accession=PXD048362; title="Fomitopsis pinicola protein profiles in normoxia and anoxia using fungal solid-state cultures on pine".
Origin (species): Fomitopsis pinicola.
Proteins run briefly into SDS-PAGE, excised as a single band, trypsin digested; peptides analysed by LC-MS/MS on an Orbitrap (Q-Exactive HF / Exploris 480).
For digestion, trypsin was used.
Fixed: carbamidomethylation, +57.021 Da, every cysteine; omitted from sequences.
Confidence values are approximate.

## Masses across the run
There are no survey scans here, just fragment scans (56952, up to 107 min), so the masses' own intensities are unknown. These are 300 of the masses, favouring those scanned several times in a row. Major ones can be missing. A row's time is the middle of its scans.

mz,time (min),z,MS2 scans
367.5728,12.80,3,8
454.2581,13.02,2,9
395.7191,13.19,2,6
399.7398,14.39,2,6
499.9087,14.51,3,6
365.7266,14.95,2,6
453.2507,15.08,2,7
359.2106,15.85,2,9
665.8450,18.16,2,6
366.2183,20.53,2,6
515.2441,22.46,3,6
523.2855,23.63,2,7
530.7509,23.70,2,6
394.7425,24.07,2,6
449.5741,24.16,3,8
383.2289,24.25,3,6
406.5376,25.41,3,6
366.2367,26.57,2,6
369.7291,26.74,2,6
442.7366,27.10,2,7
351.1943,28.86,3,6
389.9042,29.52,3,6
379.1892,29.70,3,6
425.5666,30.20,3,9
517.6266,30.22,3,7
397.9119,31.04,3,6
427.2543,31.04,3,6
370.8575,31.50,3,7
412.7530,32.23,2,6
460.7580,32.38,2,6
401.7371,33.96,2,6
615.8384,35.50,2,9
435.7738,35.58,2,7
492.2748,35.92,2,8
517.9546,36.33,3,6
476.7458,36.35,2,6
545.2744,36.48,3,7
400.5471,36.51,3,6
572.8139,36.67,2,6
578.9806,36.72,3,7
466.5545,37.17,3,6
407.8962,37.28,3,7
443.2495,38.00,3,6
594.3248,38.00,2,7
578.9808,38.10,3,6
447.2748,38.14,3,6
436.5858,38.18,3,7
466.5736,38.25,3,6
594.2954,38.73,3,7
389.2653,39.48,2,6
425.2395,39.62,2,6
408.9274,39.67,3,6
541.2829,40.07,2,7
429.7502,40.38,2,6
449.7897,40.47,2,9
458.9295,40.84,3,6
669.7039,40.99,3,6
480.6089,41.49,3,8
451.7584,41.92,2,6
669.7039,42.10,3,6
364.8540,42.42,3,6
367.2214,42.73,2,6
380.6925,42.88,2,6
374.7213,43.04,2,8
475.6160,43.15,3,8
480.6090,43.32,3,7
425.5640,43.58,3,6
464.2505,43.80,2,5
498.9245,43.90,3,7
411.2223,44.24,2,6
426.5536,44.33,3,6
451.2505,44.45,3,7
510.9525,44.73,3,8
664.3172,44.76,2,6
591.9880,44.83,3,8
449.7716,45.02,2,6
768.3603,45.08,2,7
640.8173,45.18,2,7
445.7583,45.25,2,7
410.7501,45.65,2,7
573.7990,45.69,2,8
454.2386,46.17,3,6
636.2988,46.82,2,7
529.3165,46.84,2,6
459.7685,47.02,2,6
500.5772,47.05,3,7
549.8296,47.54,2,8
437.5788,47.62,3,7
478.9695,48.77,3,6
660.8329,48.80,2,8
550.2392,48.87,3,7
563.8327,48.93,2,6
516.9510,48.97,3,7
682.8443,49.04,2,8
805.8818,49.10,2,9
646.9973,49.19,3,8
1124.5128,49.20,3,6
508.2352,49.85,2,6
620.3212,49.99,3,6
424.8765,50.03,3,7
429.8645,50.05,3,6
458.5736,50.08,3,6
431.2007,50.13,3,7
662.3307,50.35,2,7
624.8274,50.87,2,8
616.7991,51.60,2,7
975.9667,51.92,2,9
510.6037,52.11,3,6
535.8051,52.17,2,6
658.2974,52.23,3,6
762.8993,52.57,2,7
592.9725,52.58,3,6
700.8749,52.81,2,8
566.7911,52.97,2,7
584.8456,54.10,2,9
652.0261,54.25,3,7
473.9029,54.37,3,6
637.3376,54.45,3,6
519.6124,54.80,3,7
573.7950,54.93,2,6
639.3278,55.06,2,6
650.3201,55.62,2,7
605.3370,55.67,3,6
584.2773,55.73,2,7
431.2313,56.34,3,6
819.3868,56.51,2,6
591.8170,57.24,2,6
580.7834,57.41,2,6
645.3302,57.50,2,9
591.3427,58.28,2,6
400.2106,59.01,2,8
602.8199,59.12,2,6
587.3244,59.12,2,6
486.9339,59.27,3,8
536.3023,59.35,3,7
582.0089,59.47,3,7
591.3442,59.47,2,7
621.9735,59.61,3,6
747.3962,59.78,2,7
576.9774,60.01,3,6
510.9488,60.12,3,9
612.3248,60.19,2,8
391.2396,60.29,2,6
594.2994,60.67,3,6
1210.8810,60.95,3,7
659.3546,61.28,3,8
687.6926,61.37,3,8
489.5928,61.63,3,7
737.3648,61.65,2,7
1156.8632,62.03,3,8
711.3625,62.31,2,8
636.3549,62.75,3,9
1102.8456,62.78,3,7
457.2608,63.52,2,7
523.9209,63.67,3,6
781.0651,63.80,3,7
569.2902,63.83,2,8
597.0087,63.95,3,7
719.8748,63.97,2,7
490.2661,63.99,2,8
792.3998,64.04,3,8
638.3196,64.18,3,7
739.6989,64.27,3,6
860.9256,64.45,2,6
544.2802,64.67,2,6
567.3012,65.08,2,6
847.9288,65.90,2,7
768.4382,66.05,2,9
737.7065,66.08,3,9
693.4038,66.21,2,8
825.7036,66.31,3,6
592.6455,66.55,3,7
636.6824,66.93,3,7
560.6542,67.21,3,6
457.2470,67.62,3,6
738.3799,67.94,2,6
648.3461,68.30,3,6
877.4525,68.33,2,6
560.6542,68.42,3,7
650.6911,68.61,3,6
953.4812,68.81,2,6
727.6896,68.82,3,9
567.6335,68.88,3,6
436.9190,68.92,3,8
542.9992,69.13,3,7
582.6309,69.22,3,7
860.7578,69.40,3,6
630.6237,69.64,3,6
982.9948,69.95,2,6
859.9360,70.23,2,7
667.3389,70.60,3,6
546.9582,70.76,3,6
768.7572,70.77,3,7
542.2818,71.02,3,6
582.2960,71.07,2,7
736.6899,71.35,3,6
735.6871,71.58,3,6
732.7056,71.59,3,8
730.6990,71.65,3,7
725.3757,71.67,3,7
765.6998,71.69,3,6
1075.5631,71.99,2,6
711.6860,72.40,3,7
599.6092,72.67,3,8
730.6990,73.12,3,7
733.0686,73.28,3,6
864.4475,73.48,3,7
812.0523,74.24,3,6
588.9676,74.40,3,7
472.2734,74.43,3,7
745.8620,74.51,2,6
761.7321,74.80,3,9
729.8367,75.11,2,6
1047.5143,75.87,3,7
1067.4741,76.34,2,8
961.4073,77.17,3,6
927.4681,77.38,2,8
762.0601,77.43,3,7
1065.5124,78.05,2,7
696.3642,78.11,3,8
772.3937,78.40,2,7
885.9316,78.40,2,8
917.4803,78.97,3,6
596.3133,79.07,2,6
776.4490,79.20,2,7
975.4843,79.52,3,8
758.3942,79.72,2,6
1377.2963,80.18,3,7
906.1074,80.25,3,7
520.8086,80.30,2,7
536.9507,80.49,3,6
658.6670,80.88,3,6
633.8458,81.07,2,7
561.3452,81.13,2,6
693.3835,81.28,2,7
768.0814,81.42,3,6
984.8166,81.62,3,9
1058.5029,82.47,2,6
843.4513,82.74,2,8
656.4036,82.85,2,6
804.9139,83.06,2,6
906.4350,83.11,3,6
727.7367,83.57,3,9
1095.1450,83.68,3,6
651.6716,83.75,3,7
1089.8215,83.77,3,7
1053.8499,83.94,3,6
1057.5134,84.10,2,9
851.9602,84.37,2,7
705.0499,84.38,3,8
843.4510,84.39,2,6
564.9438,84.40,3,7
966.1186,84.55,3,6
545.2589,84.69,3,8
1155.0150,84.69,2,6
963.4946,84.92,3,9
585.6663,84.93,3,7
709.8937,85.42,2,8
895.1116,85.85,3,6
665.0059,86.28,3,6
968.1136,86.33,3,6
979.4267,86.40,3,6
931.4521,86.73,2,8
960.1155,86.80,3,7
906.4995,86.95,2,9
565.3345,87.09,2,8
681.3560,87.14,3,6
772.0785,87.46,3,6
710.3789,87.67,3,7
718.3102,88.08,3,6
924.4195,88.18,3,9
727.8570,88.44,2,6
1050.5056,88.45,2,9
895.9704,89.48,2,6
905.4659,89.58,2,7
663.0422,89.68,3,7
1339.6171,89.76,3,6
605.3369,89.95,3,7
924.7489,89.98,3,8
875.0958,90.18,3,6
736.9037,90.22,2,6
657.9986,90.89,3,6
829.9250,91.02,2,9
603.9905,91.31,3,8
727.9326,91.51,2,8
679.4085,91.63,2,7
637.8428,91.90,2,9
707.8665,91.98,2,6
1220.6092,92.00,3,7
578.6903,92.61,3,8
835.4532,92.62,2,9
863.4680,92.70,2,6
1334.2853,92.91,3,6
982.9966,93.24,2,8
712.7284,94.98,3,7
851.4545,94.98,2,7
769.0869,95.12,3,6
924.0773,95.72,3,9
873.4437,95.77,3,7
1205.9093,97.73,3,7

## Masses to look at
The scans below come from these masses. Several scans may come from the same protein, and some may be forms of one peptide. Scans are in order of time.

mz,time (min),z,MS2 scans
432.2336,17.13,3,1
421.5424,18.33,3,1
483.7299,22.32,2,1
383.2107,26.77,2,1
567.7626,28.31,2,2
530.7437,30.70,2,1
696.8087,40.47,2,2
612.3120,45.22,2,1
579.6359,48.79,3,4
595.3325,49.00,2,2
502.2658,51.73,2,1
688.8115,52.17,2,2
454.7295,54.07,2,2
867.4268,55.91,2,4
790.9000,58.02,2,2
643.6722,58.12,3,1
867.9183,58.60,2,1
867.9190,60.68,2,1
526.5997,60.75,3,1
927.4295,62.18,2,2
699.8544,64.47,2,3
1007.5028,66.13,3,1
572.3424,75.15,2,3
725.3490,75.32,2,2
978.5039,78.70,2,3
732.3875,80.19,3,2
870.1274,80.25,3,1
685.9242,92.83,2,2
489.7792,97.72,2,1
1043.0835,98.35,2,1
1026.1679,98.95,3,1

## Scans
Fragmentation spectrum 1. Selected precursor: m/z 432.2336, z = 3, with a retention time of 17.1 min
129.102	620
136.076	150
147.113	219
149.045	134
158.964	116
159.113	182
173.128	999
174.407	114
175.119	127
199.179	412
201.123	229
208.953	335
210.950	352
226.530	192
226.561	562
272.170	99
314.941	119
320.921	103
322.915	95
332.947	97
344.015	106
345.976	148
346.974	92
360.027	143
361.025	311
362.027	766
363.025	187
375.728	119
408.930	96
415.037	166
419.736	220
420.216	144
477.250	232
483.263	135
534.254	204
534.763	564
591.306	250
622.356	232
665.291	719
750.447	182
Peptide call: LIDDAQRPNPR
Certainty: very high
Fragment matches: 175.119 -> y1 | 199.179 -> a2 | 272.170 -> y2 | 419.736 -> y7²⁺ | 477.250 -> y8²⁺ | 483.263 -> y4 | 534.763 -> y9²⁺ | 591.306 -> y10²⁺

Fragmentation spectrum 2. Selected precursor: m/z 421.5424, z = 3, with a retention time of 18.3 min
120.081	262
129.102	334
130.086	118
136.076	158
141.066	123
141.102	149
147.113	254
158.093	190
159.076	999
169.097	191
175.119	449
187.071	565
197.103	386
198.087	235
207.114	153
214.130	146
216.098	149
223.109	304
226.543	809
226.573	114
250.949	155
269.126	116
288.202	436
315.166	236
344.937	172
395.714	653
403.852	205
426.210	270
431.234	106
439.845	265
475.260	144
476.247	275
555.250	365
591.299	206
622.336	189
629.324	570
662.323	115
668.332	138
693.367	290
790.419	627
Peptide call: DAAGSAPAFGDRK
Certainty: very high
Fragment matches: 120.081 -> immonium F | 129.102 -> y1-H2O | 130.086 -> y1-NH3 | 147.113 -> y1 | 159.076 -> a2 | 187.071 -> b2 | 198.087 -> internal-AGS-H2O | 216.098 -> internal-AGS | 395.714 -> y7²⁺ | 431.234 -> y8²⁺ | 475.260 -> y4 | 622.336 -> y5 | 693.367 -> y6 | 790.419 -> y7
Probably mixed in: GRDPEIR (2+), giving 175.119 -> y1 | 214.130 -> b2 | 288.202 -> y2 | 426.210 -> b4 | 555.250 -> b5 | 629.324 -> y5 | 668.332 -> b6

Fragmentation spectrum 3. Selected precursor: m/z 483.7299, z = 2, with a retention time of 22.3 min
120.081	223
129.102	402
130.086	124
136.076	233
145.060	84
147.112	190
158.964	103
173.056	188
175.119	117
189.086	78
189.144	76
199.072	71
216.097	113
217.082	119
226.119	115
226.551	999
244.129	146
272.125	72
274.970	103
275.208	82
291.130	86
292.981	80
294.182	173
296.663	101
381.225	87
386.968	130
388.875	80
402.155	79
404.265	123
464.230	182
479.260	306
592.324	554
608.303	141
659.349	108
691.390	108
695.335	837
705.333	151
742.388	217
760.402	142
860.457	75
Peptide call: DGVSEGQFK
Certainty: very high
Fragment matches: 120.081 -> immonium F | 129.102 -> y1-H2O | 130.086 -> y1-NH3 | 145.060 -> a2 | 147.112 -> y1 | 173.056 -> b2 | 244.129 -> a3 | 272.125 -> b3 | 294.182 -> y2 | 479.260 -> y4 | 608.303 -> y5 | 695.335 -> y6
Probably mixed in: ELRPYTVGMTRK (3+), giving 592.324 -> y5 | 659.349 -> b5 | 691.390 -> y6 | 760.402 -> b6

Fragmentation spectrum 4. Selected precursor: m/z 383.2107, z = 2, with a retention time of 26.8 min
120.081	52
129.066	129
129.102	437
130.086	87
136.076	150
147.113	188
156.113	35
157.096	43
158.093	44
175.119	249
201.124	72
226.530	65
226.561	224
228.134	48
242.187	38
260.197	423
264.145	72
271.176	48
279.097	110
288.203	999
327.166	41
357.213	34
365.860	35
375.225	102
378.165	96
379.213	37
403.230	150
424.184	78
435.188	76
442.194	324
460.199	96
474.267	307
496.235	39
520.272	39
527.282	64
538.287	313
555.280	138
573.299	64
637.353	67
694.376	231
Peptide call: AGVYDLK
Certainty: very high
Fragment matches: 129.066 -> b2 | 129.102 -> y1-H2O | 130.086 -> y1-NH3 | 136.076 -> immonium Y | 147.113 -> y1 | 228.134 -> b3 | 242.187 -> y2-H2O | 260.197 -> y2 | 357.213 -> y3-H2O | 375.225 -> y3 | 378.165 -> internal-VYD | 435.188 -> internal-GVYD | 520.272 -> y4-H2O | 538.287 -> y4 | 637.353 -> y5 | 694.376 -> y6

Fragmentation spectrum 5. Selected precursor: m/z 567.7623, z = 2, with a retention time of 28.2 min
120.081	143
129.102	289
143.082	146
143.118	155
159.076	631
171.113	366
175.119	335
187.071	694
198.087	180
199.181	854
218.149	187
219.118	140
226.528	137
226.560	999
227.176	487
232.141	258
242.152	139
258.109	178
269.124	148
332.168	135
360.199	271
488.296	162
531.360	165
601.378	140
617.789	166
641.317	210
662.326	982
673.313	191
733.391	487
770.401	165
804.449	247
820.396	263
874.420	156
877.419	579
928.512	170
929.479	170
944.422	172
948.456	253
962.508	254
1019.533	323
Peptide call: DAAGSAPAFGDR
Certainty: high
Fragment matches: 120.081 -> immonium F | 159.076 -> a2 | 175.119 -> y1 | 187.071 -> b2 | 258.109 -> b3 | 662.326 -> y6 | 820.396 -> y8 | 877.419 -> y9 | 948.456 -> y10

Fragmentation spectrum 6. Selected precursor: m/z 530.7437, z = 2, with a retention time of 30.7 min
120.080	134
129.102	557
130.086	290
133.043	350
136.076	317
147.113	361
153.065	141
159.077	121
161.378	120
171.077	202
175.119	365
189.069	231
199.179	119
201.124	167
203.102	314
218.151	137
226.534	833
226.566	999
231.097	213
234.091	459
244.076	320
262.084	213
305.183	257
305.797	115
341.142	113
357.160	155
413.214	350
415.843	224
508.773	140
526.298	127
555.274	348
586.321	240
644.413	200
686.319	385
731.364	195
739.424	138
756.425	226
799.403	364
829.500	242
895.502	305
Peptide call: CTLMSYSAK
Certainty: very high
Fragment matches: 129.102 -> y1-H2O | 130.086 -> y1-NH3 | 133.043 -> a1 | 136.076 -> immonium Y | 147.113 -> y1 | 201.124 -> y2-NH3 | 218.151 -> y2 | 234.091 -> a2 | 244.076 -> b2-H2O | 262.084 -> b2 | 305.183 -> y3 | 357.160 -> b3-H2O | 555.274 -> y5 | 686.319 -> y6 | 799.403 -> y7

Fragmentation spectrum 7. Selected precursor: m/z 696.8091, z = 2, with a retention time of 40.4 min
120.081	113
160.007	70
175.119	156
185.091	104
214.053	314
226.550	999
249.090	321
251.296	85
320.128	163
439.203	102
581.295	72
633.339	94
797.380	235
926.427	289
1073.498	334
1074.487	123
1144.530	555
Peptide call: TM[+15.9949]AFETSESFAR
Certainty: high
Fragment matches: 120.081 -> immonium F | 175.119 -> y1 | 185.091 -> b2-CH4SO | 249.090 -> b2 | 320.128 -> b3 | 797.380 -> y7 | 926.427 -> y8 | 1073.498 -> y9 | 1144.530 -> y10

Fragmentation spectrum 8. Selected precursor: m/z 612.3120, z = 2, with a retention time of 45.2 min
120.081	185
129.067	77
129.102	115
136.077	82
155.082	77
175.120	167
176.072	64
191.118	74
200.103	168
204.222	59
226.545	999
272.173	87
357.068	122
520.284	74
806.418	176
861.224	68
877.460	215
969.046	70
Peptide call: GAAFASQAFTPR
Certainty: very high
Fragment matches: 120.081 -> immonium F | 129.067 -> b2 | 175.120 -> y1 | 200.103 -> b3 | 272.173 -> y2 | 520.284 -> y4 | 806.418 -> y7 | 877.460 -> y8

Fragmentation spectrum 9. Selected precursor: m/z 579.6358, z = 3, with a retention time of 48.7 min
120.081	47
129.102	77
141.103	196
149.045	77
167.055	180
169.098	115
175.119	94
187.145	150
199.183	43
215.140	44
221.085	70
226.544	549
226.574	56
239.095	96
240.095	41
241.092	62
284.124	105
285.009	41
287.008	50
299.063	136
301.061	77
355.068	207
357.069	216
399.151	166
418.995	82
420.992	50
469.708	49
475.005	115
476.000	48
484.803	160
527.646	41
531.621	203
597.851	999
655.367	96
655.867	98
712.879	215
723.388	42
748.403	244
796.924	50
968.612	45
Peptide call: GSPADDPEGPVISAIRR
Certainty: high
Fragment matches: 175.119 -> y1 | 284.124 -> internal-PAD | 399.151 -> internal-PADD | 484.803 -> y9²⁺ | 531.621 -> y15³⁺ | 597.851 -> y11²⁺ | 655.367 -> y12²⁺ | 655.867 -> y12²⁺ iso1 | 712.879 -> y13²⁺ | 748.403 -> y14²⁺ | 796.924 -> y15²⁺ | 968.612 -> y9

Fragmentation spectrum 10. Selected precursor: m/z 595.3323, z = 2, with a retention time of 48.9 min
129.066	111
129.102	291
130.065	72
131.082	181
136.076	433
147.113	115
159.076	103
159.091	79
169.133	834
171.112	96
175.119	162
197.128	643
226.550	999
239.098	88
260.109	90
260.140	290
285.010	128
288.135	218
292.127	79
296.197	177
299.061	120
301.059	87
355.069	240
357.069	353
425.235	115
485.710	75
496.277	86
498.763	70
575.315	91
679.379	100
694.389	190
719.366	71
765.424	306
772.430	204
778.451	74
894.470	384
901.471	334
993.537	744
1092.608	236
Peptide call: PVVEAVGIYSR
Certainty: very high
Fragment matches: 136.076 -> immonium Y | 169.133 -> a2 | 171.112 -> internal-AV | 175.119 -> y1 | 197.128 -> b2 | 296.197 -> b3 | 425.235 -> b4 | 496.277 -> b5 | 694.389 -> y6 | 765.424 -> y7 | 894.470 -> y8 | 993.537 -> y9 | 1092.608 -> y10

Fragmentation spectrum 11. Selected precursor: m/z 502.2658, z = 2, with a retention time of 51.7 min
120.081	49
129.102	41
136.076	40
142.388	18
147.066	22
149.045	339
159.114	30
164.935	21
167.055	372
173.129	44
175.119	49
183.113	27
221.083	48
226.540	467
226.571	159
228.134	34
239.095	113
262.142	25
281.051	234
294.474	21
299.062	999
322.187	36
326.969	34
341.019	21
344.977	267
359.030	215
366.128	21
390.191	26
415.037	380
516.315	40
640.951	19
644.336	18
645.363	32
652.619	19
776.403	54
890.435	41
Peptide call: LNMEIIDR
Certainty: high
Fragment matches: 175.119 -> y1 | 228.134 -> b2 | 516.315 -> y4 | 645.363 -> y5 | 776.403 -> y6 | 890.435 -> y7

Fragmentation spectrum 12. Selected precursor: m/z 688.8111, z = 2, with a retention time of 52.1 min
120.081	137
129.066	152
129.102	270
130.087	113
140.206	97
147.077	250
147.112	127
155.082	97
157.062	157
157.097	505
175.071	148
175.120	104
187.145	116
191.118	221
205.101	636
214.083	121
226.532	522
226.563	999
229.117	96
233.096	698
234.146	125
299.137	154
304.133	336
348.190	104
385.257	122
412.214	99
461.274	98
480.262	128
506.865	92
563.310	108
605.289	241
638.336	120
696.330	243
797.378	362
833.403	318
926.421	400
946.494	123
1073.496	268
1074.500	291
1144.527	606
Relative to scan 7, the neutral mass is about 16.00 Da lighter. Shared peaks include that scan's y1, y7, y8, y9 and y10. Moved by the same mass: scan 7's b2 to 233.096, b3 to 304.133.
Peptide call: TMAFETSESFAR
Certainty: very high
Fragment matches: 120.081 -> immonium F | 175.120 -> y1 | 205.101 -> a2 | 233.096 -> b2 | 304.133 -> b3 | 480.262 -> y4 | 696.330 -> y6 | 797.378 -> y7 | 926.421 -> y8 | 1073.496 -> y9 | 1074.500 -> y9 iso1 | 1144.527 -> y10

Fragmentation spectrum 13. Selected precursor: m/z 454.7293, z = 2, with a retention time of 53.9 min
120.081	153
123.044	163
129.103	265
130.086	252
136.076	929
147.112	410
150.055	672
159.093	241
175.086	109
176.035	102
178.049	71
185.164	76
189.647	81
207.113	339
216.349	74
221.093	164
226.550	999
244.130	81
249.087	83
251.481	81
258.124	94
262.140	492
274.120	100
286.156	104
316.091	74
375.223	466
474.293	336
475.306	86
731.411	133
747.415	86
Peptide call: no reliable match

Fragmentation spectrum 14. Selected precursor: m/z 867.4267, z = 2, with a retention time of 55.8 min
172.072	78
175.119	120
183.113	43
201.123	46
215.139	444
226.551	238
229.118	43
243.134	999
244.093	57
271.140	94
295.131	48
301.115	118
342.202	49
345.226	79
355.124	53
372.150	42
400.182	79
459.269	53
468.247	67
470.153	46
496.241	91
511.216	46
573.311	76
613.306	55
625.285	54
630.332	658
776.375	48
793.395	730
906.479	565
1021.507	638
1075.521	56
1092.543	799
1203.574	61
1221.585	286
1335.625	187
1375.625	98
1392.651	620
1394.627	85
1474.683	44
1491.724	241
Peptide call: IEVGNEADLYGNNGLR
Certainty: very high
Fragment matches: 172.072 -> internal-GN | 175.119 -> y1 | 201.123 -> internal-EV-CO | 215.139 -> a2 | 229.118 -> internal-EV | 243.134 -> b2 | 244.093 -> internal-NE | 271.140 -> internal-VGN | 301.115 -> internal-GNE | 342.202 -> b3 | 345.226 -> y3 | 372.150 -> internal-GNEA | 400.182 -> internal-EVGN | 459.269 -> y4 | 496.241 -> b5-NH3 | 573.311 -> y5 | 613.306 -> y6-NH3 | 625.285 -> b6-NH3 | 630.332 -> y6 | 776.375 -> y7-NH3 | 793.395 -> y7 | 906.479 -> y8 | 1021.507 -> y9 | 1075.521 -> y10-NH3 | 1092.543 -> y10 | 1203.574 -> y11-H2O | 1221.585 -> y11 | 1335.625 -> y12 | 1375.625 -> y13-NH3 | 1392.651 -> y13 | 1474.683 -> y14-NH3 | 1491.724 -> y14

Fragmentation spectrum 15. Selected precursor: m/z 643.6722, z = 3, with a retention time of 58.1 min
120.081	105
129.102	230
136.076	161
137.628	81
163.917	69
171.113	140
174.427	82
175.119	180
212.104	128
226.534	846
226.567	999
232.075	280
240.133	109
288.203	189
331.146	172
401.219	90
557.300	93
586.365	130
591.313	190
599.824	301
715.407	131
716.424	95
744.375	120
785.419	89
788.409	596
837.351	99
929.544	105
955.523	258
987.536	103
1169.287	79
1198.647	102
Peptide call: QFGLAVDPNAKPMSINAR
Certainty: high
Fragment matches: 120.081 -> immonium F | 175.119 -> y1 | 591.313 -> y11-NH3²⁺ | 599.824 -> y11²⁺ | 785.419 -> b15²⁺ | 788.409 -> y7 | 987.536 -> y9 | 1198.647 -> y11

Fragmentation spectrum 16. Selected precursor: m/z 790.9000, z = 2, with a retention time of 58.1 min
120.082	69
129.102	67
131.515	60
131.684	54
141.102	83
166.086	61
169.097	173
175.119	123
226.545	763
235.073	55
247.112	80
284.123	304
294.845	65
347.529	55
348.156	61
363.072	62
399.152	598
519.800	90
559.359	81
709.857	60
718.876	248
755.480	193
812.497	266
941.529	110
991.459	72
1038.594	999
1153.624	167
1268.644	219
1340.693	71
Relative to scan 9, the neutral mass is about 156.10 Da lighter. The peaks in common include that scan's y1. Moved by the same mass, divided by the ion's charge: that scan's y9 to 812.497 (y8 here), y11²⁺ to 519.800 (y10²⁺ here), y15²⁺ to 718.876 (y14²⁺ here).
Peptide call: GSPADDPEGPVISAIR
Certainty: very high
Fragment matches: 141.102 -> internal-PA-CO | 169.097 -> internal-PA | 175.119 -> y1 | 284.123 -> internal-PAD | 399.152 -> internal-PADD | 519.800 -> y10²⁺ | 559.359 -> y5 | 709.857 -> y14-H2O²⁺ | 718.876 -> y14²⁺ | 755.480 -> y7 | 812.497 -> y8 | 941.529 -> y9 | 1038.594 -> y10 | 1153.624 -> y11 | 1268.644 -> y12

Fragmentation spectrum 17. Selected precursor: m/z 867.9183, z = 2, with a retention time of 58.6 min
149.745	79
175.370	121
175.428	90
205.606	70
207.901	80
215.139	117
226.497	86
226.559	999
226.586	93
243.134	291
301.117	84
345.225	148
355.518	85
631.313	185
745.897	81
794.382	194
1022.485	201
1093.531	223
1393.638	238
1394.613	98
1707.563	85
Against scan 14, this peptide measures about 0.98 Da heavier. Shared peaks include that scan's b2 and y3. Moved by the same mass: scan 14's y6 to 631.313, y7 to 794.382, y9 to 1022.485, y10 to 1093.531, y13 to 1393.638.
Peptide call: IEVGNEADLYGNN[+0.9840]GLR
Certainty: high
Fragment matches: 215.139 -> a2 | 243.134 -> b2 | 301.117 -> internal-GNE | 345.225 -> y3 | 631.313 -> y6 | 794.382 -> y7 | 1022.485 -> y9 | 1093.531 -> y10 | 1393.638 -> y13

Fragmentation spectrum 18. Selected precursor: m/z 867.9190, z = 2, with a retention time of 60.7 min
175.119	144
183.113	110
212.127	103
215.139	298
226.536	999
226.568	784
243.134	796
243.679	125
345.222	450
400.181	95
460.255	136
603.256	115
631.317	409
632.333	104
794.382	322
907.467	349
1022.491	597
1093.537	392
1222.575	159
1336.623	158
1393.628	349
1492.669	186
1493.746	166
The same precursor as scan 17, but 2 min later. The peaks in common include scan 17's b2, y3, y6, y7, y9, y10 and y13.
Peptide call: IEVGNEADLYGNN[+0.9840]GLR
Certainty: very high
Fragment matches: 175.119 -> y1 | 215.139 -> a2 | 243.134 -> b2 | 345.222 -> y3 | 400.181 -> internal-EVGN | 460.255 -> y4 | 631.317 -> y6 | 794.382 -> y7 | 907.467 -> y8 | 1022.491 -> y9 | 1093.537 -> y10 | 1222.575 -> y11 | 1336.623 -> y12 | 1393.628 -> y13

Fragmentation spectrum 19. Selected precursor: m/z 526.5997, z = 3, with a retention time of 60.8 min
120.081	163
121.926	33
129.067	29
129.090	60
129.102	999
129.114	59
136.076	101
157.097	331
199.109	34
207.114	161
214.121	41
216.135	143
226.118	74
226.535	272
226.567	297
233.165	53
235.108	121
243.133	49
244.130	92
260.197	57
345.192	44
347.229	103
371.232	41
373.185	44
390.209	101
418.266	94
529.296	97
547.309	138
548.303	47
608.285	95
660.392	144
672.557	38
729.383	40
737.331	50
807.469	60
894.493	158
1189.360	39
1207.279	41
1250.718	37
Peptide call: KELIEDLESMSQR
Certainty: high
Fragment matches: 129.114 -> immonium R | 371.232 -> b3 | 373.185 -> y3-NH3 | 390.209 -> y3 | 608.285 -> y5 | 737.331 -> y6
Probably mixed in: GVSFIEASKL (2+), giving 157.097 -> b2 | 244.130 -> b3 | 260.197 -> y2 | 347.229 -> y3 | 418.266 -> y4 | 547.309 -> y5 | 660.392 -> y6 | 894.493 -> y8

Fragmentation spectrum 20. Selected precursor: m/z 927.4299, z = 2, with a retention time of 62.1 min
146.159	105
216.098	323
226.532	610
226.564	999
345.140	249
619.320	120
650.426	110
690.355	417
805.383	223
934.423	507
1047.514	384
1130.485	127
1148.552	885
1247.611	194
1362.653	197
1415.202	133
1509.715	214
Peptide call: SQEFDVTLEDAGASATGR
Certainty: very high
Fragment matches: 216.098 -> b2 | 345.140 -> b3 | 619.320 -> y7 | 690.355 -> y8 | 805.383 -> y9 | 934.423 -> y10 | 1047.514 -> y11 | 1148.552 -> y12 | 1247.611 -> y13 | 1362.653 -> y14 | 1509.715 -> y15

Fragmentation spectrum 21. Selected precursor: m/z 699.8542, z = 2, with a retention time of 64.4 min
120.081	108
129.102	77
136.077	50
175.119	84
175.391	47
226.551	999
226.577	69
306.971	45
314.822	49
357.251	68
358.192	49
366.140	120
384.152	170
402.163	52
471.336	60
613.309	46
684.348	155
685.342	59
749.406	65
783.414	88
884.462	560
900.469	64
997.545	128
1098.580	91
Peptide call: EGNTITVAQYFR
Certainty: very high
Fragment matches: 120.081 -> immonium F | 136.077 -> immonium Y | 175.119 -> y1 | 384.152 -> b4-H2O | 402.163 -> b4 | 613.309 -> y4 | 684.348 -> y5 | 783.414 -> y6 | 884.462 -> y7 | 997.545 -> y8

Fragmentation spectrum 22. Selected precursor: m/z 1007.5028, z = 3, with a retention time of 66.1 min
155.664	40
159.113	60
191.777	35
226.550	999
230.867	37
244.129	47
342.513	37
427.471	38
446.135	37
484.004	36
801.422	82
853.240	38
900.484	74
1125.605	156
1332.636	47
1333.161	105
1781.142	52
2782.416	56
Peptide call: SVGITMLNERPEYGYANPQVAANEQIR
Certainty: low
Fragment matches: 159.113 -> a2 | 244.129 -> b3 | 801.422 -> y7 | 900.484 -> y8 | 1125.605 -> y10 | 1332.636 -> y23²⁺

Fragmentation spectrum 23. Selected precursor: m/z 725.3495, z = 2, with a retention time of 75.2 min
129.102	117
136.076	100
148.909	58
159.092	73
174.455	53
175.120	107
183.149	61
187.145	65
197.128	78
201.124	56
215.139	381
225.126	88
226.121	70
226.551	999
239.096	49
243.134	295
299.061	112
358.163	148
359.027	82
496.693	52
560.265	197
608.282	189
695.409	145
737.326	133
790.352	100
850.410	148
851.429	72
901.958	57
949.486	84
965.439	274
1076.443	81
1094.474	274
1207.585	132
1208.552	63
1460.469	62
Compared with scan 19, this peptide measures about 128.09 Da lighter. Shared peaks include scan 19's y5 and y6. Moved by the same mass: scan 19's b3 to 243.134 (b2 here).
Peptide call: ELIEDLESMSQR
Certainty: very high
Fragment matches: 175.120 -> y1 | 215.139 -> a2 | 225.126 -> b2-H2O | 243.134 -> b2 | 358.163 -> internal-IED | 608.282 -> y5 | 737.326 -> y6 | 850.410 -> y7 | 965.439 -> y8 | 1094.474 -> y9

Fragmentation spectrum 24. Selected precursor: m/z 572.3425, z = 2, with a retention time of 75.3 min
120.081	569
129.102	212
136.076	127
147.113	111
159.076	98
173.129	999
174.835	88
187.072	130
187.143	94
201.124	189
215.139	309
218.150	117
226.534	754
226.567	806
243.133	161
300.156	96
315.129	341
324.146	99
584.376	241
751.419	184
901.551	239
Peptide call: LEGFLGPLVAK
Certainty: very high
Fragment matches: 120.081 -> immonium F | 129.102 -> y1-H2O | 147.113 -> y1 | 201.124 -> y2-NH3 | 215.139 -> a2 | 218.150 -> y2 | 243.133 -> b2 | 300.156 -> b3 | 584.376 -> y6 | 901.551 -> y9

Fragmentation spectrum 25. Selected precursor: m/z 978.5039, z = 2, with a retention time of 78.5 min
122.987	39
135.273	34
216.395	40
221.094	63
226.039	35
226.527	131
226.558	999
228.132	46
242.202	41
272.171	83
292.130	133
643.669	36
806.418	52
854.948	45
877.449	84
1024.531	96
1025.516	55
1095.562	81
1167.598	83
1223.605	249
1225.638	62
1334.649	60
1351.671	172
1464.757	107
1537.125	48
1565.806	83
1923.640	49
Compared with scan 8, the neutral mass is about 732.38 Da heavier. Recurring here: that scan's y2, y7 and y8.
Peptide call: YGAVTLQGAAFASQAFTPR
Certainty: very high
Fragment matches: 221.094 -> b2 | 228.132 -> internal-GAV | 272.171 -> y2 | 292.130 -> b3 | 806.418 -> y7 | 877.449 -> y8 | 1024.531 -> y9 | 1095.562 -> y10 | 1223.605 -> y12 | 1334.649 -> y13-NH3 | 1351.671 -> y13 | 1464.757 -> y14 | 1565.806 -> y15

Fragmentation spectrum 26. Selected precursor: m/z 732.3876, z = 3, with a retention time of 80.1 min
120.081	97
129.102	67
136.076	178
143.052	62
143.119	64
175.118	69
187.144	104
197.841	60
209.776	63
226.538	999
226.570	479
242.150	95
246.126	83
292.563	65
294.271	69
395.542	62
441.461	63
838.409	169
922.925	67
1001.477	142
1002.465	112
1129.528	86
Peptide call: LQSIANGLGVLQYGQSEYVR
Certainty: high
Fragment matches: 136.076 -> immonium Y | 175.118 -> y1 | 242.150 -> b2 | 838.409 -> y7 | 1001.477 -> y8 | 1129.528 -> y9

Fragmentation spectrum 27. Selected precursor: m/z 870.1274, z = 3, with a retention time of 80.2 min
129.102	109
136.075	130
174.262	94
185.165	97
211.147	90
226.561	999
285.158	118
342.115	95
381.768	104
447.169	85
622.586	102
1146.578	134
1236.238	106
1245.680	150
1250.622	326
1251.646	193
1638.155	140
Peptide call: YKTGPNLVICVLPEGATDVYTAVK
Certainty: low
Fragment matches: 129.102 -> y1-H2O | 136.075 -> immonium Y | 1146.578 -> b10 | 1245.680 -> b11 | 1250.622 -> y12

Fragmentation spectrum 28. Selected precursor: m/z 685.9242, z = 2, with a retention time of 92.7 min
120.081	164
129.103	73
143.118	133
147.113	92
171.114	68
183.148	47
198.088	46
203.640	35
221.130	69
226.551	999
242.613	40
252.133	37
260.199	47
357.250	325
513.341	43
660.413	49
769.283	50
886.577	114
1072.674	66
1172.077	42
Peptide call: GLQSVILFGVPLK
Certainty: very high
Fragment matches: 120.081 -> immonium F | 129.103 -> y1-H2O | 143.118 -> a2 | 147.113 -> y1 | 171.114 -> b2 | 260.199 -> y2 | 357.250 -> y3 | 513.341 -> y5 | 660.413 -> y6 | 886.577 -> y8 | 1072.674 -> y10

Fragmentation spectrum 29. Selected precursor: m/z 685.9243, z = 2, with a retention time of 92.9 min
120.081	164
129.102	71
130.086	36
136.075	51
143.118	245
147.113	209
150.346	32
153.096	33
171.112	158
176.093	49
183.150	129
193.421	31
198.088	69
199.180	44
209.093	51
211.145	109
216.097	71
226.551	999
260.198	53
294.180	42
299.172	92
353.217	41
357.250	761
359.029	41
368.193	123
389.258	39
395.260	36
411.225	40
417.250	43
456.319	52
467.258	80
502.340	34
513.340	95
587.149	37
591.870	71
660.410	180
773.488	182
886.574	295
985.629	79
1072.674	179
The same precursor as scan 28 and at about the same time. Shared peaks include scan 28's b2, y1, y2, y3, y5, y6, y8 and y10.
Peptide call: GLQSVILFGVPLK
Certainty: very high
Fragment matches: 120.081 -> immonium F | 129.102 -> y1-H2O | 130.086 -> y1-NH3 | 143.118 -> a2 | 147.113 -> y1 | 171.112 -> b2 | 183.150 -> internal-PL-CO | 198.088 -> internal-QS-H2O | 211.145 -> internal-PL | 216.097 -> internal-QS | 260.198 -> y2 | 299.172 -> b3 | 357.250 -> y3 | 368.193 -> b4-H2O | 417.250 -> internal-LFGV | 456.319 -> y4 | 467.258 -> b5-H2O | 513.340 -> y5 | 591.870 -> y11-H2O²⁺ | 660.410 -> y6 | 773.488 -> y7 | 886.574 -> y8 | 1072.674 -> y10

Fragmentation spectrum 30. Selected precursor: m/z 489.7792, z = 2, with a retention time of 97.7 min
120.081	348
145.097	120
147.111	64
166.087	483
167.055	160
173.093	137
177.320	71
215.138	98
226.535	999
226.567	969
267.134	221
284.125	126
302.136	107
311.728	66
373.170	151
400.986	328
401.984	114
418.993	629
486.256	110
Peptide call: ATEAILLTF
Certainty: very high
Fragment matches: 120.081 -> immonium F | 145.097 -> a2 | 166.087 -> y1 | 173.093 -> b2 | 267.134 -> y2 | 284.125 -> b3-H2O | 302.136 -> b3 | 373.170 -> b4 | 486.256 -> b5

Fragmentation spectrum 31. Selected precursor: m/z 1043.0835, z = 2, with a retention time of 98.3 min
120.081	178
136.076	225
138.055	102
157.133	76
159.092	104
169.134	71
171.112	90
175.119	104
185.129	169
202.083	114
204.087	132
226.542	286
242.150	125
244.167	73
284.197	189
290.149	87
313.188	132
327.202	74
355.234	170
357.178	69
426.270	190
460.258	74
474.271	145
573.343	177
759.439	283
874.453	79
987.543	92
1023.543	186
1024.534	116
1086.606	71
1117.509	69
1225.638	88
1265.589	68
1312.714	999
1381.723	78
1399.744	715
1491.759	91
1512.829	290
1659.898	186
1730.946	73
Peptide call: AIVAAFLSPEVIDSGVVLER
Certainty: very high
Fragment matches: 120.081 -> immonium F | 157.133 -> a2 | 171.112 -> internal-VA | 175.119 -> y1 | 185.129 -> b2 | 242.150 -> internal-VAA | 284.197 -> b3 | 290.149 -> internal-AAF | 355.234 -> b4 | 426.270 -> b5 | 573.343 -> b6 | 759.439 -> y7 | 987.543 -> y9 | 1312.714 -> y12 | 1381.723 -> y13-H2O | 1399.744 -> y13 | 1512.829 -> y14 | 1659.898 -> y15 | 1730.946 -> y16

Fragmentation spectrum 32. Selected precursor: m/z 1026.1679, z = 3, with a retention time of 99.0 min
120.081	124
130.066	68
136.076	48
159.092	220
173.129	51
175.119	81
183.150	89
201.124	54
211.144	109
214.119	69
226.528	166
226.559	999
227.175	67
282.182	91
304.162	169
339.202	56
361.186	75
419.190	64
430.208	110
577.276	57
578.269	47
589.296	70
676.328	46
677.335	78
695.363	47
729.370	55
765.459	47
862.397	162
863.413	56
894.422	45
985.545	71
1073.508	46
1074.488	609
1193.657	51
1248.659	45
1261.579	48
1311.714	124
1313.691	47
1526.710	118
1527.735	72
Peptide call: SLPLASTLLSFSIEQDNWPDWSGIDER
Certainty: high
Fragment matches: 120.081 -> immonium F | 159.092 -> immonium W | 173.129 -> a2 | 175.119 -> y1 | 201.124 -> b2 | 282.182 -> internal-PLA | 304.162 -> y2 | 419.190 -> y3 | 589.296 -> y5 | 676.328 -> y6 | 765.459 -> b8-H2O | 1074.488 -> y9

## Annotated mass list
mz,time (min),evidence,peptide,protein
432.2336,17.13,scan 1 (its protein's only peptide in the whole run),LIDDAQRPNPR,Mitochondrial tricarboxylate transporter (S8E7D6) (rests on one peptide)
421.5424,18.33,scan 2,DAAGSAPAFGDRK,Delta-aminolevulinic acid dehydratase (S8F668)
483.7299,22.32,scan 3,DGVSEGQFK,Argonaute-like protein (S8FRA0)
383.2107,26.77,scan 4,AGVYDLK,Delta-aminolevulinic acid dehydratase (S8F668)
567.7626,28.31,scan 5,DAAGSAPAFGDR,Delta-aminolevulinic acid dehydratase (S8F668)
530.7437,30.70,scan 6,CTLMSYSAK,Delta-aminolevulinic acid dehydratase (S8F668)
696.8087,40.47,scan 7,TM[+15.9949]AFETSESFAR,Delta-aminolevulinic acid dehydratase (S8F668)
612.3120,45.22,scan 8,GAAFASQAFTPR,Beta-glucuronidase C-terminal domain-containing protein (S8FN45)
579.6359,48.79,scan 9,GSPADDPEGPVISAIRR,Delta-aminolevulinic acid dehydratase (S8F668)
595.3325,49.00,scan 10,PVVEAVGIYSR,Beta-glucuronidase C-terminal domain-containing protein (S8FN45)
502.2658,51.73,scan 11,LNMEIIDR,Argonaute-like protein (S8FRA0)
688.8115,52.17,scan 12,TMAFETSESFAR,Delta-aminolevulinic acid dehydratase (S8F668)
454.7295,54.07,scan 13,no label,-
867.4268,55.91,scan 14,IEVGNEADLYGNNGLR,Beta-glucuronidase C-terminal domain-containing protein (S8FN45)
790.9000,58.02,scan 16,GSPADDPEGPVISAIR,Delta-aminolevulinic acid dehydratase (S8F668)
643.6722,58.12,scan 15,QFGLAVDPNAKPMSINAR,Argonaute-like protein (S8FRA0)
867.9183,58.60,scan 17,IEVGNEADLYGNN[+0.9840]GLR,Beta-glucuronidase C-terminal domain-containing protein (S8FN45)
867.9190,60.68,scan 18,IEVGNEADLYGNN[+0.9840]GLR,Beta-glucuronidase C-terminal domain-containing protein (S8FN45)
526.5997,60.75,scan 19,KELIEDLESMSQR,Argonaute-like protein (S8FRA0)
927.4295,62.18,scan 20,SQEFDVTLEDAGASATGR,Argonaute-like protein (S8FRA0)
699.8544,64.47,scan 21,EGNTITVAQYFR,Argonaute-like protein (S8FRA0)
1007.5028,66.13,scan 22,SVGITMLNERPEYGYANPQVAANEQIR (uncertain),"Argonaute-like protein (S8FRA0), if the peptide is right"
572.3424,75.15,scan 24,LEGFLGPLVAK,Delta-aminolevulinic acid dehydratase (S8F668)
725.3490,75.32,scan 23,ELIEDLESMSQR,Argonaute-like protein (S8FRA0)
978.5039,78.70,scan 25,YGAVTLQGAAFASQAFTPR,Beta-glucuronidase C-terminal domain-containing protein (S8FN45)
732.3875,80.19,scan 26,LQSIANGLGVLQYGQSEYVR,Argonaute-like protein (S8FRA0)
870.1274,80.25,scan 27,YKTGPNLVICVLPEGATDVYTAVK (uncertain),"Argonaute-like protein (S8FRA0), if the peptide is right"
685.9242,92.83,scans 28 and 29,GLQSVILFGVPLK,Delta-aminolevulinic acid dehydratase (S8F668)
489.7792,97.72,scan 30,ATEAILLTF,Beta-glucuronidase C-terminal domain-containing protein (S8FN45)
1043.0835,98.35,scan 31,AIVAAFLSPEVIDSGVVLER,Beta-glucuronidase C-terminal domain-containing protein (S8FN45)
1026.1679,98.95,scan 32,SLPLASTLLSFSIEQDNWPDWSGIDER,Beta-glucuronidase C-terminal domain-containing protein (S8FN45)

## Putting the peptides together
- Scans 2, 4, 5, 6, 7, 9, 12, 16, 24, 28 and 29: 9 peptides of Delta-aminolevulinic acid dehydratase (FOMPIDRAFT_1153232, S8F668, Fomitopsis schrenkii). These scans cover residues 32-55, 62-78, 164-172, 183-195 and 264-282 of its 302 residues.
- Scans 3, 11, 15, 19, 20, 21, 23 and 26: 8 peptides of Argonaute-like protein (FOMPIDRAFT_1058570, S8FRA0, Fomitopsis schrenkii). These scans cover residues 103-110, 145-162, 341-352, 412-449, 684-696 and 724-732 of its 913 residues. Scans 22 and 27 may belong here too.
- Scans 8, 10, 14, 17, 18, 25, 30, 31 and 32: 7 peptides of Beta-glucuronidase C-terminal domain-containing protein (FOMPIDRAFT_115130, S8FN45, Fomitopsis schrenkii). These scans cover residues 35-61, 159-194, 214-243 and 517-525 of its 525 residues.